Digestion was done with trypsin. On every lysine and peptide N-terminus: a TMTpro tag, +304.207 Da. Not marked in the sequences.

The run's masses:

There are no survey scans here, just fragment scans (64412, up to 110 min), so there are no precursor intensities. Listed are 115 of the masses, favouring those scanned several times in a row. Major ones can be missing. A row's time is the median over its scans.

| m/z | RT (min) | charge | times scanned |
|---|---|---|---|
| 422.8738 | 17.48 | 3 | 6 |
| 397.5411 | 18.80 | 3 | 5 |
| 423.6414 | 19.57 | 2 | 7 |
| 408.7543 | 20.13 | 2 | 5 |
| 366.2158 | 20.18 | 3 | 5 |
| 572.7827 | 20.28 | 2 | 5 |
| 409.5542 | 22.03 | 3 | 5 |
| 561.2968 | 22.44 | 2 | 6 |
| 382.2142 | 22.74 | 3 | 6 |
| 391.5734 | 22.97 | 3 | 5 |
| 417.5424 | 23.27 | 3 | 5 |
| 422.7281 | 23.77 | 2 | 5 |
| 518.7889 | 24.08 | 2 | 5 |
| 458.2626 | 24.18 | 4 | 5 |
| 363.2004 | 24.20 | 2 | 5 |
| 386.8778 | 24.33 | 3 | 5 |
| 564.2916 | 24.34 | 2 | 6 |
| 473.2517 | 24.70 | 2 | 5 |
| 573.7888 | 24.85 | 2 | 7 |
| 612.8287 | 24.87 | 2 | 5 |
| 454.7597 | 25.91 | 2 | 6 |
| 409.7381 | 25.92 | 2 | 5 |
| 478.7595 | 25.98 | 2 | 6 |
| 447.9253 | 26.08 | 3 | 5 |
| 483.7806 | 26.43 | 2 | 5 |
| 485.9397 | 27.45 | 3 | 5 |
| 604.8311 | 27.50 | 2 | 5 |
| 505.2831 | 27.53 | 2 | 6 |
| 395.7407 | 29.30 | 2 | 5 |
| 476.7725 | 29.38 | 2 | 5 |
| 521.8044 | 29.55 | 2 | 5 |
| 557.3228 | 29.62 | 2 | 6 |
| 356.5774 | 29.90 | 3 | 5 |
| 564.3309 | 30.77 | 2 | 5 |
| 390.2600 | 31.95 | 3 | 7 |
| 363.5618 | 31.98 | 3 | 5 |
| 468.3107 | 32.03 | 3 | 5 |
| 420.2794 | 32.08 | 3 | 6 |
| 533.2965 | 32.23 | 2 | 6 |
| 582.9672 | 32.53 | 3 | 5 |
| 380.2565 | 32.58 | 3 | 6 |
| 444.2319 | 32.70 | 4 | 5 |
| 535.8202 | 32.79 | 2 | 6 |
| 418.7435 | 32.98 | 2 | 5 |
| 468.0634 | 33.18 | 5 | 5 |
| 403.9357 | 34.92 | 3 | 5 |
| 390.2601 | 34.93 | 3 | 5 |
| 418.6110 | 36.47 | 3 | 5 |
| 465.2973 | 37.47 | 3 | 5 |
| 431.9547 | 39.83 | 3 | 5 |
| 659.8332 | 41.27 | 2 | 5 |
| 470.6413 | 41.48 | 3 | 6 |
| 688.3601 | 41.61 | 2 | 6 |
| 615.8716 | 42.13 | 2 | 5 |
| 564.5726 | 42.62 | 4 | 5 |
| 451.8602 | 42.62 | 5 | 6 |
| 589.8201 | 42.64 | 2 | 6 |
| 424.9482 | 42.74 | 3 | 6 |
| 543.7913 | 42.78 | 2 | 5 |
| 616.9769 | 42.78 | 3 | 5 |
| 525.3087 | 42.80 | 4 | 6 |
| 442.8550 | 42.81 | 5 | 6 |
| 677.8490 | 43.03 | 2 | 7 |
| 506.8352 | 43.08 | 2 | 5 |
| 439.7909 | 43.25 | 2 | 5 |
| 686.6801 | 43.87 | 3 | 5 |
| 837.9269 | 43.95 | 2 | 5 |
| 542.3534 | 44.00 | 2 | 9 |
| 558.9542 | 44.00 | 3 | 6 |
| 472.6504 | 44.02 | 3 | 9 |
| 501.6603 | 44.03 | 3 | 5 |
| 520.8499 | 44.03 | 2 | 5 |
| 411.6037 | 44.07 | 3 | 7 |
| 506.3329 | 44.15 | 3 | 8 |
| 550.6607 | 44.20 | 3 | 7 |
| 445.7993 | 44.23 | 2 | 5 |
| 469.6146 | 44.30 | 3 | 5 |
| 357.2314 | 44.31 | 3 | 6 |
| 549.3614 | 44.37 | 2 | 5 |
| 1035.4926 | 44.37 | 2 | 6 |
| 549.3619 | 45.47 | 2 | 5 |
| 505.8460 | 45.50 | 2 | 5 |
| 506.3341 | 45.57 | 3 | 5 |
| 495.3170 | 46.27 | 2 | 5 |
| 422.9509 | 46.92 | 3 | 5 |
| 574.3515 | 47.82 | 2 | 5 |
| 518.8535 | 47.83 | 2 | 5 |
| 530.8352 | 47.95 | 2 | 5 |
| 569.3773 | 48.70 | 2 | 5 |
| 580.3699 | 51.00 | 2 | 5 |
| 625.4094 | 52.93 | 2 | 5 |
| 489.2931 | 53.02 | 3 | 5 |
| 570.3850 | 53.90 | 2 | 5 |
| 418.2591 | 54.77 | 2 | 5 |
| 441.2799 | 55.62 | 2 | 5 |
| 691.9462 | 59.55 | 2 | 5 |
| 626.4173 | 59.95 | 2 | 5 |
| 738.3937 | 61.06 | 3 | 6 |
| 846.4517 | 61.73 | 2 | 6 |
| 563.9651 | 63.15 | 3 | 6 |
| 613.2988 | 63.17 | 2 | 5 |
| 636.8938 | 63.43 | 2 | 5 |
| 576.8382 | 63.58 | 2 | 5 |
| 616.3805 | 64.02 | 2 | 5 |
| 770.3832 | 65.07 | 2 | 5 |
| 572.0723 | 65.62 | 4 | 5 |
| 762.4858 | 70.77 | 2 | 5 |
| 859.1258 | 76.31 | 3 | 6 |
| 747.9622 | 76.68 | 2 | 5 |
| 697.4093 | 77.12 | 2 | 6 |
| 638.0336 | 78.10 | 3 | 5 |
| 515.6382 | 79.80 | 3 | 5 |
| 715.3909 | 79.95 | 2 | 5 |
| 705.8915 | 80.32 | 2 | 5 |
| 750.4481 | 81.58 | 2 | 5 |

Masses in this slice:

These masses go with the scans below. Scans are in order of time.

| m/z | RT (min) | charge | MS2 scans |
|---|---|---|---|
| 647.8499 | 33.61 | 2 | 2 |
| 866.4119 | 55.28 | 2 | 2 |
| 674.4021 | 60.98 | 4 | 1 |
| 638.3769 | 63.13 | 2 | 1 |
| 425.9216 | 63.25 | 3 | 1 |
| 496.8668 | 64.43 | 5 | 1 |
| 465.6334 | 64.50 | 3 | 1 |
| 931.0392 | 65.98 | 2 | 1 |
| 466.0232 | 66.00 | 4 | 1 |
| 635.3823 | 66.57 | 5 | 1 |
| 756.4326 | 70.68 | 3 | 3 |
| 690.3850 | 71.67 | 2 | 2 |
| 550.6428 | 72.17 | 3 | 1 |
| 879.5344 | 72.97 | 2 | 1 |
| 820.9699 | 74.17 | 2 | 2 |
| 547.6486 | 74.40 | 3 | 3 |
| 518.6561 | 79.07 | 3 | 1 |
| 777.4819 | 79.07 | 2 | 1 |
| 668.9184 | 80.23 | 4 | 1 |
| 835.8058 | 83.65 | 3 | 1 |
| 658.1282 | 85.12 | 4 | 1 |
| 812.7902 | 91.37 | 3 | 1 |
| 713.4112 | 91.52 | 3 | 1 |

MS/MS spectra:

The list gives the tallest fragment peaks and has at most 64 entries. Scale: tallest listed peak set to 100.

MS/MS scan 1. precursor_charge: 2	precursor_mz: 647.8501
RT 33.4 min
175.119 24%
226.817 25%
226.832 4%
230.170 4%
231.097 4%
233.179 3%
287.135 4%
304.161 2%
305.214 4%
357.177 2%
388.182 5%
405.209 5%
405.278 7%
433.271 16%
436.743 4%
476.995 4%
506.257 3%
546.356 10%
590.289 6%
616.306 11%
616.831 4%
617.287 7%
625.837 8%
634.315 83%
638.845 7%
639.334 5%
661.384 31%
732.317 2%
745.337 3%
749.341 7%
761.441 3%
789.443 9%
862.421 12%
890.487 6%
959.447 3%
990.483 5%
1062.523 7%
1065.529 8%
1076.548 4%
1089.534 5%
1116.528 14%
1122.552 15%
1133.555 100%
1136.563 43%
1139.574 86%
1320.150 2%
Identified fragments: y1+ (175.119), TQ(deam) internal (231.097), y2-NH3+ (287.135), y2+ (304.161), intact tag (305.214), LDQ internal (357.177), y3-NH3+ (388.182), y3+ (405.209), a1+ (405.278), b1+ (433.271), y4+ (506.257), b2+ (546.356), y5-H2O+ (616.306), y5-NH3+ (617.287), y5+ (634.315), prec-H2O++ (638.845), prec-NH3++ (639.334), b3+ (661.384), y6-NH3+ (732.317), y6+ (749.341), a4+ (761.441), b4+ (789.443), y7+ (862.421), b5+ (890.487)
Best match: QLDQTTQ(deam)R (0.99)

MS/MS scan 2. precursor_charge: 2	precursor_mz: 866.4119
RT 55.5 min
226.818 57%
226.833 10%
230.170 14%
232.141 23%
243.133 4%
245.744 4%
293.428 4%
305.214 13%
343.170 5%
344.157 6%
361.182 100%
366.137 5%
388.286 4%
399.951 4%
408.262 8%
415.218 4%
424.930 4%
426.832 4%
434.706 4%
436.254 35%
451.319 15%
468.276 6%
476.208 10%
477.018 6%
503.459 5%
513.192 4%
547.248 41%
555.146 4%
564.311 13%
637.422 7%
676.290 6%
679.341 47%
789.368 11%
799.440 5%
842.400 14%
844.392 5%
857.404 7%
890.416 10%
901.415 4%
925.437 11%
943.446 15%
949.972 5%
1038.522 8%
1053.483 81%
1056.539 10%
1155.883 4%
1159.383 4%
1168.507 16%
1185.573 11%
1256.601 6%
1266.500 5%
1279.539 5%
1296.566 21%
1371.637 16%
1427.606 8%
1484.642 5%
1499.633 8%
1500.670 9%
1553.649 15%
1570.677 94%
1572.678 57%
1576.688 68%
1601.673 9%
Identified fragments: y2+ (232.141), LE internal (243.133), intact tag (305.214), y3-H2O+ (343.170), y3-NH3+ (344.157), y3+ (361.182), a1+ (408.262), TLEA internal (415.218), b1+ (436.254), y4+ (476.208), y5+ (547.248), b2+ (564.311), y6+ (676.290), b3+ (679.341), y7+ (789.368), b4+ (842.400), prec-H2O++ (857.404), y8+ (890.416), b5-H2O+ (925.437), b5+ (943.446), b6-H2O+ (1038.522), y9+ (1053.483), b6+ (1056.539), y10+ (1168.507), b7+ (1185.573), b8+ (1256.601), y11-NH3+ (1279.539), y11+ (1296.566), b9+ (1371.637), b10+ (1500.670)
Best match: MQDYTLEADEGR (0.99)

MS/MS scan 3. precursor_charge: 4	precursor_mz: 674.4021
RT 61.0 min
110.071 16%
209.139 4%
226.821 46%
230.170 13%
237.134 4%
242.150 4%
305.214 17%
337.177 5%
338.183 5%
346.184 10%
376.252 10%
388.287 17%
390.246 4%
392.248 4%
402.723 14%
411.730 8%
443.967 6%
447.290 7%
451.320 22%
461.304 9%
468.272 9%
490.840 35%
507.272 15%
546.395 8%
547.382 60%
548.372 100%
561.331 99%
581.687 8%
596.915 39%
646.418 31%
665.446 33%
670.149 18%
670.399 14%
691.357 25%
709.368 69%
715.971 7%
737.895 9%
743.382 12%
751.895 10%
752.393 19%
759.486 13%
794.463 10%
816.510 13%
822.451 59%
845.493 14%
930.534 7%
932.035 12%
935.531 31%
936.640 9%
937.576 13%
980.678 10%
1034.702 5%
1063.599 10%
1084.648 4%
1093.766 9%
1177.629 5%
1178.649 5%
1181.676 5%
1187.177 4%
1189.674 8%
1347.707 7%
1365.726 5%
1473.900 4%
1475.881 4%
Identified fragments: imm(H) (110.071), HV-CO internal (209.139), HV internal (237.134), LQ internal (242.150), intact tag (305.214), THV internal (338.183), b1+ (392.248), y6+++ (443.967), y1+ (451.320), y3++ (490.840), b2+ (507.272), IK internal (546.395), y4++ (547.382), y2+ (548.372), y5++ (596.915), y6++ (665.446), prec-NH3++++ (670.149), prec-NH3++++ iso1 (670.399), b4-H2O+ (691.357), b4+ (709.368), y7++ (715.971), b11-NH3++ (743.382), b11++ (751.895), y8++ (759.486), a5+ (794.463), y9++ (816.510), b5+ (822.451), b6+ (935.531), y3+ (980.678), b7+ (1063.599), y4+ (1093.766), b8+ (1177.629), b10-H2O+ (1347.707), b10+ (1365.726)
Best match: SDTTILQNSTHVIKPK (0.99)

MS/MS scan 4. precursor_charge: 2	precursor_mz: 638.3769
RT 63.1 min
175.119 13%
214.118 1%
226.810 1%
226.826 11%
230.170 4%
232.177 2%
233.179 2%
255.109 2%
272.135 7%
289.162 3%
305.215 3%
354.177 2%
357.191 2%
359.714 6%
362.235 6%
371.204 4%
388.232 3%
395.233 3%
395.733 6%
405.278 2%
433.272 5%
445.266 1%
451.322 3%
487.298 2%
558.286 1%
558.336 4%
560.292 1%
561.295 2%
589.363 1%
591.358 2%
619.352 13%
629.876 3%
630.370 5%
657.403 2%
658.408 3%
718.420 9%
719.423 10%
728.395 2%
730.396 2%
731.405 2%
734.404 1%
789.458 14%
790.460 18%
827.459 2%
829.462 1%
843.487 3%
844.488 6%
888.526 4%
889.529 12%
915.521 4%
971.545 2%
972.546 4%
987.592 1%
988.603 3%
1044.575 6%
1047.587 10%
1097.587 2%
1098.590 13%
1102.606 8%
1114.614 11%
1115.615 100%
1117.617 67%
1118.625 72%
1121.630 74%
Identified fragments: y1+ (175.119), y2-NH3+ (272.135), y2+ (289.162), intact tag (305.215), b1+ (362.235), y3-NH3+ (371.204), y3+ (388.232), a2+ (405.278), b2+ (433.272), y4+ (487.298), y5+ (558.336), a3+ (591.358), b3+ (619.352), y6+ (657.403), b4+ (718.420), b5+ (789.458), y7+ (843.487), b6+ (888.526), b7+ (987.592)
Best match: GAWVAVVNR (0.99)

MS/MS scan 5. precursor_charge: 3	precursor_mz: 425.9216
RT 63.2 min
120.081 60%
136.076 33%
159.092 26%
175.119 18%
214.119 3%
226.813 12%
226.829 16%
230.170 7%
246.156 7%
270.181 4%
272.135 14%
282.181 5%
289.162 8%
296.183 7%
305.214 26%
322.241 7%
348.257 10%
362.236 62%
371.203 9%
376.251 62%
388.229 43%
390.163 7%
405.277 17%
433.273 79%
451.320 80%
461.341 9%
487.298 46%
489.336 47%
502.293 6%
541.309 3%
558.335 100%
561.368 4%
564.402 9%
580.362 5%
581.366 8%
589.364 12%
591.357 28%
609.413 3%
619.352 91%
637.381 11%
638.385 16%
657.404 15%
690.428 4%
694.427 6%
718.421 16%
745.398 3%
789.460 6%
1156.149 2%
The same neutral mass as scan 4, at another charge and at about the same time. The peaks in common include that scan's b4+, b5+, y1+, y2+, y3+, y4+, y5+ and y6+.
Identified fragments: imm(W) (159.092), y1+ (175.119), VN internal (214.119), VAV internal (270.181), y2-NH3+ (272.135), y2+ (289.162), intact tag (305.214), b1+ (362.236), y3-NH3+ (371.203), y3+ (388.229), a2+ (405.277), b2+ (433.273), y4+ (487.298), y5-NH3+ (541.309), y5+ (558.335), a3+ (591.357), b3+ (619.352), y6+ (657.404), a4+ (690.428), b4+ (718.421), b5+ (789.460)
Best match: GAWVAVVNR (0.99)

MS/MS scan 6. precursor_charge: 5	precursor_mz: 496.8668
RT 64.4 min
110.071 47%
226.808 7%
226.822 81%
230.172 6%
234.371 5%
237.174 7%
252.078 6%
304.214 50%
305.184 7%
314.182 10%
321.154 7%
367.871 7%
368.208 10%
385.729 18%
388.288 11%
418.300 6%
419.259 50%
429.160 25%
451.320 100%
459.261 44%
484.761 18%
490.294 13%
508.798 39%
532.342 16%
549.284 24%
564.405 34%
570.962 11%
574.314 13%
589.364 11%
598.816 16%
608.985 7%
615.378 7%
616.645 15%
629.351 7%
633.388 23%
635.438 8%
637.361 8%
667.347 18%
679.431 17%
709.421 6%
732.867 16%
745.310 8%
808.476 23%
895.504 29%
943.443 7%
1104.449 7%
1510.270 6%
Identified fragments: imm(H) (110.071), y2++ (304.214), b4++ (385.729), b1+ (419.259), b5++ (459.261), y5++ (484.761), b6++ (508.798), b2+ (532.342), y6++ (549.284), y11+++ (570.962), b7++ (574.314), y7++ (598.816), b3-H2O+ (615.378), y12+++ (616.645), b3+ (633.388), y8++ (667.347), y9++ (732.867)
Best match: NITHFVMHVEMDDKR (0.99)

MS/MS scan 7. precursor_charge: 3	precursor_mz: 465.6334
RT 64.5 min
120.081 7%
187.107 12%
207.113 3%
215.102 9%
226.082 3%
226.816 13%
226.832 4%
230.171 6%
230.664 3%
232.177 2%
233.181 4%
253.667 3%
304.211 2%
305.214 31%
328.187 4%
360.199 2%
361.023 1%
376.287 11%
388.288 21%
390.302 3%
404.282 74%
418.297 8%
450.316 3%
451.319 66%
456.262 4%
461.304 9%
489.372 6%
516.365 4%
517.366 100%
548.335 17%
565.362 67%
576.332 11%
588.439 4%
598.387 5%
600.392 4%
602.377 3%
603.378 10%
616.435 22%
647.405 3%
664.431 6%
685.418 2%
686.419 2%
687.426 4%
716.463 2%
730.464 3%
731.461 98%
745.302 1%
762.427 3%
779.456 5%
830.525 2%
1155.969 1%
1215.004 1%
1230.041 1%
Identified fragments: VD-CO internal (187.107), VD internal (215.102), intact tag (305.214), LVD internal (328.187), a1+ (376.287), b1+ (404.282), y1+ (451.319), a2+ (489.372), b2+ (517.366), y2-NH3+ (548.335), y2+ (565.362), a3+ (588.439), b3+ (616.435), y3-NH3+ (647.405), y3+ (664.431), b4+ (731.461), y4-NH3+ (762.427), y4+ (779.456), b5+ (830.525)
Best match: VLVDVNK (0.99)

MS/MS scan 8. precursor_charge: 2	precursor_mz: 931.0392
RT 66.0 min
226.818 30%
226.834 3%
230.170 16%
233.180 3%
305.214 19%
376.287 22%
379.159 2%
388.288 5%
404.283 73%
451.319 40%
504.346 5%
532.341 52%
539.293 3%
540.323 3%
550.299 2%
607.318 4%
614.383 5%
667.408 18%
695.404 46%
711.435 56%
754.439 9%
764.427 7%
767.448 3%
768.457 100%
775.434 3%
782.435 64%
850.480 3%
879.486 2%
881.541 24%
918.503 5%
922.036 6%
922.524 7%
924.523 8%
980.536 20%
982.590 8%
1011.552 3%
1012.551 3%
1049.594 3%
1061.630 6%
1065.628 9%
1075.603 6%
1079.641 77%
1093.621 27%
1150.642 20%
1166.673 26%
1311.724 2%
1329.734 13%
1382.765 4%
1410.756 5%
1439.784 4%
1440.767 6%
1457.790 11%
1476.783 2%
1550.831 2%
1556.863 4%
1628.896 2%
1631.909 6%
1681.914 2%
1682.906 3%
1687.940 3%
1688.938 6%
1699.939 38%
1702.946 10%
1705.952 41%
Identified fragments: intact tag (305.214), a1+ (376.287), QYS internal (379.159), b1+ (404.283), y1+ (451.319), a2+ (504.346), b2+ (532.341), y7++ (540.323), y2+ (614.383), a3+ (667.408), b3+ (695.404), y3+ (711.435), a4+ (754.439), b4-H2O+ (764.427), y4+ (768.457), b4+ (782.435), b5+ (879.486), y5+ (881.541), prec-H2O++ (922.036), prec-NH3++ (922.524), b6+ (980.536), y6+ (982.590), y7-H2O+ (1061.630), a7+ (1065.628), b7-H2O+ (1075.603), y7+ (1079.641), b7+ (1093.621), b8+ (1150.642), y8+ (1166.673), y9-H2O+ (1311.724), y9+ (1329.734), a10+ (1382.765), b10+ (1410.756), y10-H2O+ (1439.784), y10-NH3+ (1440.767), y10+ (1457.790)
Best match: VQYSPTLGPYK (0.99)

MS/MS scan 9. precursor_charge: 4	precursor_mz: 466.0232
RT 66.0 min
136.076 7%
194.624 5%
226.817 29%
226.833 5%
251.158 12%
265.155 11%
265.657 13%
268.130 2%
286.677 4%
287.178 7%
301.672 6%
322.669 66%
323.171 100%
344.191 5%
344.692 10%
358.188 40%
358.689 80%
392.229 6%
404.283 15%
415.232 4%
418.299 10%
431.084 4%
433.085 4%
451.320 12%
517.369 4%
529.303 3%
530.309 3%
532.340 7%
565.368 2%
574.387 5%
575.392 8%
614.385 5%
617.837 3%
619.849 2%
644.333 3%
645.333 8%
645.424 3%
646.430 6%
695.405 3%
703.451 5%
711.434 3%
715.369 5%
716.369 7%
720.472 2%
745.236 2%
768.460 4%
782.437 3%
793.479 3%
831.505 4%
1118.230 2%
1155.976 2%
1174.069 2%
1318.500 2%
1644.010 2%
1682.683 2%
Same neutral mass as scan 8, in a different charge state and at about the same time. Recurring here: that scan's b1+, b2+, b3+, b4+, y1+, y2+, y3+ and y4+.
Identified fragments: imm(Y) (136.076), b1+ (404.283), y1+ (451.320), b2+ (532.340), y2+ (614.385), b3+ (695.405), y3+ (711.434), y4+ (768.460), b4+ (782.437)
Best match: VQYSPTLGPYK (0.90)

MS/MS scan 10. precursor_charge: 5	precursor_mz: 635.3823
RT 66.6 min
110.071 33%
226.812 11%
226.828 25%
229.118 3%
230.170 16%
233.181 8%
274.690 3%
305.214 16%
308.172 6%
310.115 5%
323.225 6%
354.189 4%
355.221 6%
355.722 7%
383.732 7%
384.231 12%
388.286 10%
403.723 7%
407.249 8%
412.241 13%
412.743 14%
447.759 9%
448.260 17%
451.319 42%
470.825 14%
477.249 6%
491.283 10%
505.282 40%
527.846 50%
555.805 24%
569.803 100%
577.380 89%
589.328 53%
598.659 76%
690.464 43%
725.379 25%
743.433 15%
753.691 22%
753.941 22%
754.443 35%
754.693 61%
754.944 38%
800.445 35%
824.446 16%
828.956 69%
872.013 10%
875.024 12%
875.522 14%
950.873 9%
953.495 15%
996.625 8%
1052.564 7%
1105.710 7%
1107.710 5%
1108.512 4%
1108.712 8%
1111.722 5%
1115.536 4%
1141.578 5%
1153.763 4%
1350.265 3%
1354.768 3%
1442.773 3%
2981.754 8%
Identified fragments: imm(H) (110.071), VE internal (229.118), intact tag (305.214), GHL internal (308.172), DGH internal (310.115), y1+ (451.319), y3++ (470.825), y4++ (527.846), y5++ (577.380), b11+++ (598.659), y7++ (690.464), b4+ (725.379), b9++ (800.445), b5+ (824.446), b10++ (828.956), b6+ (953.495), b7+ (1052.564), y5+ (1153.763)
Best match: FDGTVEVKDGHLIVNGKK (0.99)

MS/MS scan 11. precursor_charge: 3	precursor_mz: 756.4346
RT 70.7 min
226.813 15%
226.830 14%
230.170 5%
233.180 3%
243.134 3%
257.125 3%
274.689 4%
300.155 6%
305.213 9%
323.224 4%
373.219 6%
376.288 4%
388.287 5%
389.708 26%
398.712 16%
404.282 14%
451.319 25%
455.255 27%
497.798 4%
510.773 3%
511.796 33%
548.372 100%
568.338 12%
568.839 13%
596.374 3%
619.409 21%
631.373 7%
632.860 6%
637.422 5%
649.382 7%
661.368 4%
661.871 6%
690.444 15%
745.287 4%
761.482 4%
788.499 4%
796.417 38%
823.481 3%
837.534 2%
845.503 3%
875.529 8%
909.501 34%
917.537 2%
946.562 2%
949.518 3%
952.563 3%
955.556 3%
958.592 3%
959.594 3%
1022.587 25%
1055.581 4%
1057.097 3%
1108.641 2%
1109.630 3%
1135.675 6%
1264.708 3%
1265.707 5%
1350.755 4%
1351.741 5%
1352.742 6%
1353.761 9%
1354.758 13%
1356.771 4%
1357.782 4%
Identified fragments: LE internal (243.134), AGGA internal (257.125), y2++ (274.689), LEG internal (300.155), intact tag (305.213), a1+ (376.288), b1+ (404.282), y1+ (451.319), y2+ (548.372), y3+ (619.409), b4-H2O+ (631.373), b4+ (649.382), y4+ (690.444), y5+ (761.482), b5+ (796.417), b6-CH4SO+ (845.503), y7+ (875.529), b6+ (909.501), y8+ (946.562), b7-CH4SO+ (958.592), b7-CH4SO+ iso1 (959.594), b7+ (1022.587), b8+ (1135.675), b9+ (1264.708), b9+ iso1 (1265.707)
Best match: VGSTM(ox)IILEGAGGAAAPK (0.99)

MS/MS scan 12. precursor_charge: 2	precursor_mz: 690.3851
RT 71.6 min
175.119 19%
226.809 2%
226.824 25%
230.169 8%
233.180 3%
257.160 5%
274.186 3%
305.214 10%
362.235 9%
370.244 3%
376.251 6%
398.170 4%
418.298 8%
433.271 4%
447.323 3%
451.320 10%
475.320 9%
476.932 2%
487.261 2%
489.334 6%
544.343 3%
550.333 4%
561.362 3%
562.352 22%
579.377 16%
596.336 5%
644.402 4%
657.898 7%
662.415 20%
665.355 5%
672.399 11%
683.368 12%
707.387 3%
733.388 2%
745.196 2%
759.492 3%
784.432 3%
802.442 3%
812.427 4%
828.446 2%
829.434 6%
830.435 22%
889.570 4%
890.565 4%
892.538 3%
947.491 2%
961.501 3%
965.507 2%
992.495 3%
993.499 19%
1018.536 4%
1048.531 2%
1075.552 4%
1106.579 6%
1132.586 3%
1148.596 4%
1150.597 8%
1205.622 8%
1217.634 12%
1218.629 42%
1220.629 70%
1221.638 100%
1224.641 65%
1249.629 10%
Identified fragments: y1+ (175.119), y2-NH3+ (257.160), y2+ (274.186), intact tag (305.214), b1+ (362.235), y3-NH3+ (370.244), b2+ (433.271), y4+ (550.333), b3+ (596.336), b4-H2O+ (665.355), b4+ (683.368), y6+ (784.432), a5+ (802.442), b5-H2O+ (812.427), b5+ (830.435), y7+ (947.491), a6+ (965.507), b6+ (993.499), y8+ (1018.536), b7+ (1106.579)
Best match: GAYSFYIVR (0.99)

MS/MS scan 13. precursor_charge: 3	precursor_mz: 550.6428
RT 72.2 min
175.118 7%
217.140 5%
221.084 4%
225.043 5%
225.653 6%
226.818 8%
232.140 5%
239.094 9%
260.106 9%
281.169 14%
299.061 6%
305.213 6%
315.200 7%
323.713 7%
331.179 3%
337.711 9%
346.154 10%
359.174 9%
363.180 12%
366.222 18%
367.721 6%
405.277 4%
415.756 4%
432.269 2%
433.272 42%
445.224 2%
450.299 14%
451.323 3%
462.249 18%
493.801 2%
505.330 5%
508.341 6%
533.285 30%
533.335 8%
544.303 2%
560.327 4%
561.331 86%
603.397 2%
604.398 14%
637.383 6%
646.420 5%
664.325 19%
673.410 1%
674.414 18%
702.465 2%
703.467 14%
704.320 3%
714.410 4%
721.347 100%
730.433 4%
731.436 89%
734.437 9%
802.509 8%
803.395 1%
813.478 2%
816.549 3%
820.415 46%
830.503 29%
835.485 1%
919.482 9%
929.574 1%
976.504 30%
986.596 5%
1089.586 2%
Identified fragments: y1+ (175.118), y2+ (232.140), GMA internal (260.106), intact tag (305.213), y3-NH3+ (346.154), VGMA internal (359.174), y3+ (363.180), a1+ (405.277), b1+ (433.272), y4-NH3+ (445.224), y4+ (462.249), y5+ (533.285), a2+ (533.335), b2-NH3+ (544.303), b2+ (561.331), a3+ (646.420), y6+ (664.325), b3+ (674.414), y7-NH3+ (704.320), b4-NH3+ (714.410), y7+ (721.347), b4+ (731.436), a5+ (802.509), y8-NH3+ (803.395), b5-NH3+ (813.478), y8+ (820.415), b5+ (830.503), y9+ (919.482), b6+ (929.574), y10+ (976.504), b7+ (986.596), y11+ (1089.586)
Best match: QQIGVVGMAVMGR (0.99)

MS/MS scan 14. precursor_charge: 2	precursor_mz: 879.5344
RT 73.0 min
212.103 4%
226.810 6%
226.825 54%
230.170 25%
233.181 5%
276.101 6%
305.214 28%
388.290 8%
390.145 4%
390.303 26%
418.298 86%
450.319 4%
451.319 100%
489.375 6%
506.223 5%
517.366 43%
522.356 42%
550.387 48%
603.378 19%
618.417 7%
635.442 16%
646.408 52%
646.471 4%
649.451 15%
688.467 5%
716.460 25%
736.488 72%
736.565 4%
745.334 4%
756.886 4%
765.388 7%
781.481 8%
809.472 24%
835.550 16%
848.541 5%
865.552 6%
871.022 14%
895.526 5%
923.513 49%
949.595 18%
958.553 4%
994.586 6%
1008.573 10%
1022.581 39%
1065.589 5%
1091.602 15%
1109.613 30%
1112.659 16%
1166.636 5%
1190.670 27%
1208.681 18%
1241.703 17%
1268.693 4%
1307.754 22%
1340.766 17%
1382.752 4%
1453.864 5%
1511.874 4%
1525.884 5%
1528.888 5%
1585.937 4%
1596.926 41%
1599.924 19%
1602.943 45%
Identified fragments: intact tag (305.214), a1+ (390.303), b1+ (418.298), y1+ (451.319), a2+ (489.375), VEYN internal (506.223), b2+ (517.366), y2+ (550.387), a3+ (618.417), b3+ (646.408), y3+ (649.451), y4+ (736.488), a4+ (781.481), b4+ (809.472), y5+ (835.550), prec-NH3++ (871.022), b5+ (923.513), y6+ (949.595), a6+ (994.586), b6+ (1022.581), b7-H2O+ (1091.602), b7+ (1109.613), y7+ (1112.659), b8-H2O+ (1190.670), b8+ (1208.681), y8+ (1241.703), b9+ (1307.754), y9+ (1340.766)
Best match: LVEYNVSVVK (0.99)
Likely also present: IGQIYEGTTNM(ox)QLQTIAK (3+), giving y2+ (522.356), b3+ (603.378), y3+ (635.442), b4+ (716.460), b7+ (1065.589), b8+ (1166.636)

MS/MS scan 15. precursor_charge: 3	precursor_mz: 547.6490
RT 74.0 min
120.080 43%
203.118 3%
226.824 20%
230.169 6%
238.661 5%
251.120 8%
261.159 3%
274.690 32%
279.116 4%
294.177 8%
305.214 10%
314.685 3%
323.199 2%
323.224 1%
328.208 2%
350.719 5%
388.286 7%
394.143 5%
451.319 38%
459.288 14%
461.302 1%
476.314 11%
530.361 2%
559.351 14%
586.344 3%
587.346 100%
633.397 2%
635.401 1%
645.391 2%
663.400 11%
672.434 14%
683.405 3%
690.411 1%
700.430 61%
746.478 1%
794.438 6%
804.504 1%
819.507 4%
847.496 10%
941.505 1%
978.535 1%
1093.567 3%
Identified fragments: imm(F) (120.080), FM-CO internal (251.120), LF internal (261.159), y2++ (274.690), FM internal (279.116), intact tag (305.214), y3-H2O++ (323.199), FMD internal (394.143), y1+ (451.319), b2+ (459.288), y2-H2O+ (530.361), a3+ (559.351), b3+ (587.346), y3-H2O+ (645.391), y3+ (663.400), a4+ (672.434), b4-NH3+ (683.405), b4+ (700.430), y4+ (794.438), a5+ (819.507), b5+ (847.496), y5+ (941.505), b6+ (978.535), b7+ (1093.567)
Best match: PGQLFMDPK (0.99)

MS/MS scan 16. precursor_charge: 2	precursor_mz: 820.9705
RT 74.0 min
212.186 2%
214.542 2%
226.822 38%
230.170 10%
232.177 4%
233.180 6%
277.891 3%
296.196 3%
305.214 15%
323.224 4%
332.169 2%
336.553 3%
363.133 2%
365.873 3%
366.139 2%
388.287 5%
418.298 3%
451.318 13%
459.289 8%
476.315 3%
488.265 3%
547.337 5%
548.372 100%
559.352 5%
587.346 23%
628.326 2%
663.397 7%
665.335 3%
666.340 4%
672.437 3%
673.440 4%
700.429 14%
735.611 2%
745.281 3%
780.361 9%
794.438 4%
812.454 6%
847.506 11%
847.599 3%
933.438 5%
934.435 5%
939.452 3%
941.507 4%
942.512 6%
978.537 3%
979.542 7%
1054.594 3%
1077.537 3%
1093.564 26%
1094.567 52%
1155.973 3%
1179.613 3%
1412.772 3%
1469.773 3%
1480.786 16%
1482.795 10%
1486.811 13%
Same neutral mass as scan 15, in a different charge state and at about the same time. The peaks in common include scan 15's b3+, b4+, b6+, b7+, y1+, y3+, y4+ and y5+.
Identified fragments: intact tag (305.214), y1+ (451.318), b2+ (459.289), y2+ (548.372), a3+ (559.352), b3+ (587.346), y3+ (663.397), a4+ (672.437), b4+ (700.429), y4+ (794.438), prec-NH3++ (812.454), y5+ (941.507), b6+ (978.537), y6+ (1054.594), b7+ (1093.564)
Best match: PGQLFMDPK (0.99)

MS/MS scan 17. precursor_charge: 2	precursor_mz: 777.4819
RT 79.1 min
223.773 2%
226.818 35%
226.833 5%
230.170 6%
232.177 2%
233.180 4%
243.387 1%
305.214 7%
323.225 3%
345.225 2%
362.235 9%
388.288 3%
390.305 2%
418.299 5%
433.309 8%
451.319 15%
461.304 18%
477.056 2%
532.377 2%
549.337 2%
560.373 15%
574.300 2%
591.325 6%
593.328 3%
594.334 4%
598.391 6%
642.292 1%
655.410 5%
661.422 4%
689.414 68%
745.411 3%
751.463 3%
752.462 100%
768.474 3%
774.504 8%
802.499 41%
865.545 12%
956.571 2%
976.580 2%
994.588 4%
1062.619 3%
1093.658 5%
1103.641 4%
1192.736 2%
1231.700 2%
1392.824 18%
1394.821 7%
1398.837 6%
Identified fragments: intact tag (305.214), b1+ (362.235), a2+ (433.309), y1+ (451.319), b2+ (461.304), a3+ (532.377), b3+ (560.373), y2+ (598.391), y3+ (655.410), a4+ (661.422), b4+ (689.414), y4+ (752.462), prec-H2O++ (768.474), a5+ (774.504), b5+ (802.499), y5+ (865.545), b7+ (956.571), y6-H2O+ (976.580), y6+ (994.588), y7+ (1093.658), b8+ (1103.641)
Best match: GVVEIPGFK (0.99)

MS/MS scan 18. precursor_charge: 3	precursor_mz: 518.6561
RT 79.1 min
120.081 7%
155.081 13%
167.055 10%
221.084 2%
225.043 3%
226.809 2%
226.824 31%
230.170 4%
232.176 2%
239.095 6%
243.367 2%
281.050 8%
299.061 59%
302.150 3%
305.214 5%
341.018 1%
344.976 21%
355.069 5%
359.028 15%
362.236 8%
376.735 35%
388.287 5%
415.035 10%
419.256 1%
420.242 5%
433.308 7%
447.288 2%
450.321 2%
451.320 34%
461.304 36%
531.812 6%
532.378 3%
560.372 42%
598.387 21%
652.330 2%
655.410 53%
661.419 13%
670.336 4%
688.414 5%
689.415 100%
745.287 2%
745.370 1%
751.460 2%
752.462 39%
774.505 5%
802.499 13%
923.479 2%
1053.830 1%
Same neutral mass as scan 17, in a different charge state and at about the same time. Shared peaks include that scan's b2+, b3+, b4+, b5+, y1+, y2+, y3+ and y4+.
Identified fragments: imm(F) (120.081), PG internal (155.081), PGF internal (302.150), intact tag (305.214), b1+ (362.236), y4++ (376.735), a2+ (433.308), y1+ (451.320), b2+ (461.304), a3+ (532.378), b3+ (560.372), y2+ (598.387), y3+ (655.410), a4+ (661.419), b4+ (689.415), y4+ (752.462), a5+ (774.505), b5+ (802.499)
Best match: GVVEIPGFK (0.99)

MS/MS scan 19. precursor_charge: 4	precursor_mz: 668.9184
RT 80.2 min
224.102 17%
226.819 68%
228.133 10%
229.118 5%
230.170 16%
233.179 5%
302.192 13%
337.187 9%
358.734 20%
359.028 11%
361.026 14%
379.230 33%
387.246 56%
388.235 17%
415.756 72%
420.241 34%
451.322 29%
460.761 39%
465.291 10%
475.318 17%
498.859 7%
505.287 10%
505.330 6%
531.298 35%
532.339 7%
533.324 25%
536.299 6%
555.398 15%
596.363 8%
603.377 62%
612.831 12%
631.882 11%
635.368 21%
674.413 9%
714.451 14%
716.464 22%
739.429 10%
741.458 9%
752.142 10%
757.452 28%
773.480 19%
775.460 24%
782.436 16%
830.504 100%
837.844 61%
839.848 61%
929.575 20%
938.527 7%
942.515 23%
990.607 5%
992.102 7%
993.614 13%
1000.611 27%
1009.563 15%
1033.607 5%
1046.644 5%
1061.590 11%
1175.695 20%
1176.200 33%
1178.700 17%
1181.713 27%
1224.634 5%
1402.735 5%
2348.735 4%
Identified fragments: b1+ (420.241), y1+ (451.322), y3++ (498.859), a2+ (505.330), b2+ (533.324), y4++ (555.398), b5++ (596.363), b6++ (631.882), b8++ (782.436)
Best match: DIPKEAWDIIKK (0.90)

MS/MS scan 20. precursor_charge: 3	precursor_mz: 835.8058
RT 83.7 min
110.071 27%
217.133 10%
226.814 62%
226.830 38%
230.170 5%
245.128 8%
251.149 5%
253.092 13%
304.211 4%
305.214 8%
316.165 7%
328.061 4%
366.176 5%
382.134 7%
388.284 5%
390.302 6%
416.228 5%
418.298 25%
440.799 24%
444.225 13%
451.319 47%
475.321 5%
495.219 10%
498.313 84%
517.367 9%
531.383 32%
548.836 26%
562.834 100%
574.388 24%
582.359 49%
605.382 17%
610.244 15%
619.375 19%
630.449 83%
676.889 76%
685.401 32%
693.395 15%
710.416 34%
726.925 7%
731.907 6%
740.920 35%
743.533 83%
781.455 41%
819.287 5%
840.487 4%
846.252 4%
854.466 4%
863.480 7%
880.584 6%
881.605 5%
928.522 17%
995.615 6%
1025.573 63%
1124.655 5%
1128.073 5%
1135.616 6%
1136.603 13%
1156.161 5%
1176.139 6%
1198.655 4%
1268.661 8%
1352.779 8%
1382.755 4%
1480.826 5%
Identified fragments: imm(H) (110.071), PF-CO internal (217.133), PF internal (245.128), IH internal (251.149), HD internal (253.092), intact tag (305.214), PFA internal (316.165), IHD internal (366.176), HDE internal (382.134), a1+ (390.302), b1+ (418.298), b5++ (440.799), QPFA internal (444.225), y1+ (451.319), IHDE internal (495.219), b6++ (498.313), b2+ (531.383), b7++ (562.834), y2+ (582.359), b8++ (619.375), b3+ (630.449), b9++ (676.889), y3-NH3+ (693.395), y3+ (710.416), b10-H2O++ (731.907), b10++ (740.920), b4+ (743.533), y4+ (781.455), b12-NH3++ (854.466), b5+ (880.584), y5+ (928.522), b6+ (995.615), y6+ (1025.573), b7+ (1124.655), y7-NH3+ (1136.603), y8+ (1268.661), b9+ (1352.779), b10+ (1480.826)
Best match: LIVIHDEIDQPFAQMK (0.99)

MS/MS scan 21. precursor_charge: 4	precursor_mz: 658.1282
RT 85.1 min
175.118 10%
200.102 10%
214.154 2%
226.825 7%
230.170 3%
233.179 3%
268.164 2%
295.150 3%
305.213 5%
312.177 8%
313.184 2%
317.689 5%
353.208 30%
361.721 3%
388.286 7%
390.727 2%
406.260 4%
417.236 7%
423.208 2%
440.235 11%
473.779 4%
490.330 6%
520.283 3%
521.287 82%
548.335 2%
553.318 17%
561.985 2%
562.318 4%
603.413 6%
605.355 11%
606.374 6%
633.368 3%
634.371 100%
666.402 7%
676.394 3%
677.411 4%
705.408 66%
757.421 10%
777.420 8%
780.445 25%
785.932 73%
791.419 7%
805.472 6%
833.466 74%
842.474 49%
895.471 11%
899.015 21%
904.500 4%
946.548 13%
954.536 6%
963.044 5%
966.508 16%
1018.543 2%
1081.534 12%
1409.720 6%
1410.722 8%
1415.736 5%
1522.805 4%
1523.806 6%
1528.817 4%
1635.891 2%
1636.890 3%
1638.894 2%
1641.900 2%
Identified fragments: y1+ (175.118), AQ internal (200.102), y2-NH3+ (295.150), intact tag (305.213), y2+ (312.177), IAQ internal (313.184), y6++ (390.727), b1+ (406.260), y3-NH3+ (423.208), y3+ (440.235), GK internal (490.330), b2+ (521.287), KD internal (548.335), y4+ (553.318), y12+++ (561.985), LGK internal (603.413), GKD internal (605.355), a3+ (606.374), b3+ (634.371), y5+ (666.402), GKDA internal (676.394), a4+ (677.411), b4+ (705.408), y10++ (757.421), y11-NH3++ (777.420), y6+ (780.445), y11++ (785.932), a5+ (805.472), b5+ (833.466), y12++ (842.474), y7+ (895.471), y13++ (899.015), b6+ (946.548), y14-NH3++ (954.536), y14++ (963.044), y8+ (966.508), y9+ (1081.534)
Best match: TDIAQLLGKDADNLLQHR (0.99)

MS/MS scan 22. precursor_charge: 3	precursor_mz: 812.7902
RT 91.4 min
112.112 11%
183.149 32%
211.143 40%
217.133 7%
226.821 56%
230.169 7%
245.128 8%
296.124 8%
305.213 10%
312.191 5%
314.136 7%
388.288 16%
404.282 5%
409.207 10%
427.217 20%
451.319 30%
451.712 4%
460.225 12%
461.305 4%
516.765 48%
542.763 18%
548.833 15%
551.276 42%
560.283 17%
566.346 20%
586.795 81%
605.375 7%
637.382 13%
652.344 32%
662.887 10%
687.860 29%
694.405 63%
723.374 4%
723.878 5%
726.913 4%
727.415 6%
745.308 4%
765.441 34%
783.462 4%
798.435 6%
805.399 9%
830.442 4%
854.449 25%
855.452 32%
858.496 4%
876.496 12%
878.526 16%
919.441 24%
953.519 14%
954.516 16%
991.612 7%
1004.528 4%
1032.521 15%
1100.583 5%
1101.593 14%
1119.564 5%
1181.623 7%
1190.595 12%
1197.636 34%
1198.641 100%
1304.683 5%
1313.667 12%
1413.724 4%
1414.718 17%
Identified fragments: intact tag (305.213), b1+ (404.282), y1+ (451.319), b2+ (461.305), y2+ (566.346), y3+ (637.382), y4+ (694.405), y5+ (765.441), b5+ (805.399), y6+ (878.526), b6+ (919.441), y7+ (991.612), a7+ (1004.528), b7+ (1032.521), b8+ (1119.564), b9+ (1190.595)
Best match: VGDNDNLSALAAILAGADK (0.99)

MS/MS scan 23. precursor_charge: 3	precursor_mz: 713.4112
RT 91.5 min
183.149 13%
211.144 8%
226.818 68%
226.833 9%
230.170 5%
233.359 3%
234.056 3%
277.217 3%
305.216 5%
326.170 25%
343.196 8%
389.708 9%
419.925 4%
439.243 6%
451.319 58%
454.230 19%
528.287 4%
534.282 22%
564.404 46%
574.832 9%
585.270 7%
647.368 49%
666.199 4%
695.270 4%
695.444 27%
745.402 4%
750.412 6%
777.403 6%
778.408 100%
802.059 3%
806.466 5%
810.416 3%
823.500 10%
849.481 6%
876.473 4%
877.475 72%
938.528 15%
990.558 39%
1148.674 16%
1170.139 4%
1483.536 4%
Identified fragments: LP-CO internal (183.149), LP internal (211.144), intact tag (305.216), PLD internal (326.170), y1+ (451.319), PLDQ internal (454.230), b3+ (534.282), y2+ (564.404), y7++ (574.832), PLDQM internal (585.270), b4+ (647.368), y3+ (695.444), a5+ (750.412), b5+ (778.408), y4+ (823.500), a6+ (849.481), b6+ (877.475), y5+ (938.528), b7+ (990.558), y7+ (1148.674)
Best match: GGN(deam)LMVLPLDQMLK (0.95)

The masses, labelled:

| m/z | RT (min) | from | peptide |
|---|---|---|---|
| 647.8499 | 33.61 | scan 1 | QLDQTTQ(deam)R |
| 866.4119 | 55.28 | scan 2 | MQDYTLEADEGR |
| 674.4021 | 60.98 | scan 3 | SDTTILQNSTHVIKPK |
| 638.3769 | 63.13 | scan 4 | GAWVAVVNR |
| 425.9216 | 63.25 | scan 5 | GAWVAVVNR |
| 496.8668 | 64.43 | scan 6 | NITHFVMHVEMDDKR |
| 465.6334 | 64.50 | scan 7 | VLVDVNK |
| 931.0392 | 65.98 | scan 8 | VQYSPTLGPYK |
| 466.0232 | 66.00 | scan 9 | VQYSPTLGPYK |
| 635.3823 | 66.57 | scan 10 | FDGTVEVKDGHLIVNGKK |
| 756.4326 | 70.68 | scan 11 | VGSTM(ox)IILEGAGGAAAPK |
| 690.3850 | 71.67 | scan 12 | GAYSFYIVR |
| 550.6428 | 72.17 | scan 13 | QQIGVVGMAVMGR |
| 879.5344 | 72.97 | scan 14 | LVEYNVSVVK |
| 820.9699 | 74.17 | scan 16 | PGQLFMDPK |
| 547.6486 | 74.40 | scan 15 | PGQLFMDPK |
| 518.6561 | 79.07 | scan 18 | GVVEIPGFK |
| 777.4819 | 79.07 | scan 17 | GVVEIPGFK |
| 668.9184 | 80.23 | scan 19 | DIPKEAWDIIKK |
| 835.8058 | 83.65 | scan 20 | LIVIHDEIDQPFAQMK |
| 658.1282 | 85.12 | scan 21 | TDIAQLLGKDADNLLQHR |
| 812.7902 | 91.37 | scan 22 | VGDNDNLSALAAILAGADK |
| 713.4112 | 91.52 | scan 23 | GGN(deam)LMVLPLDQMLK |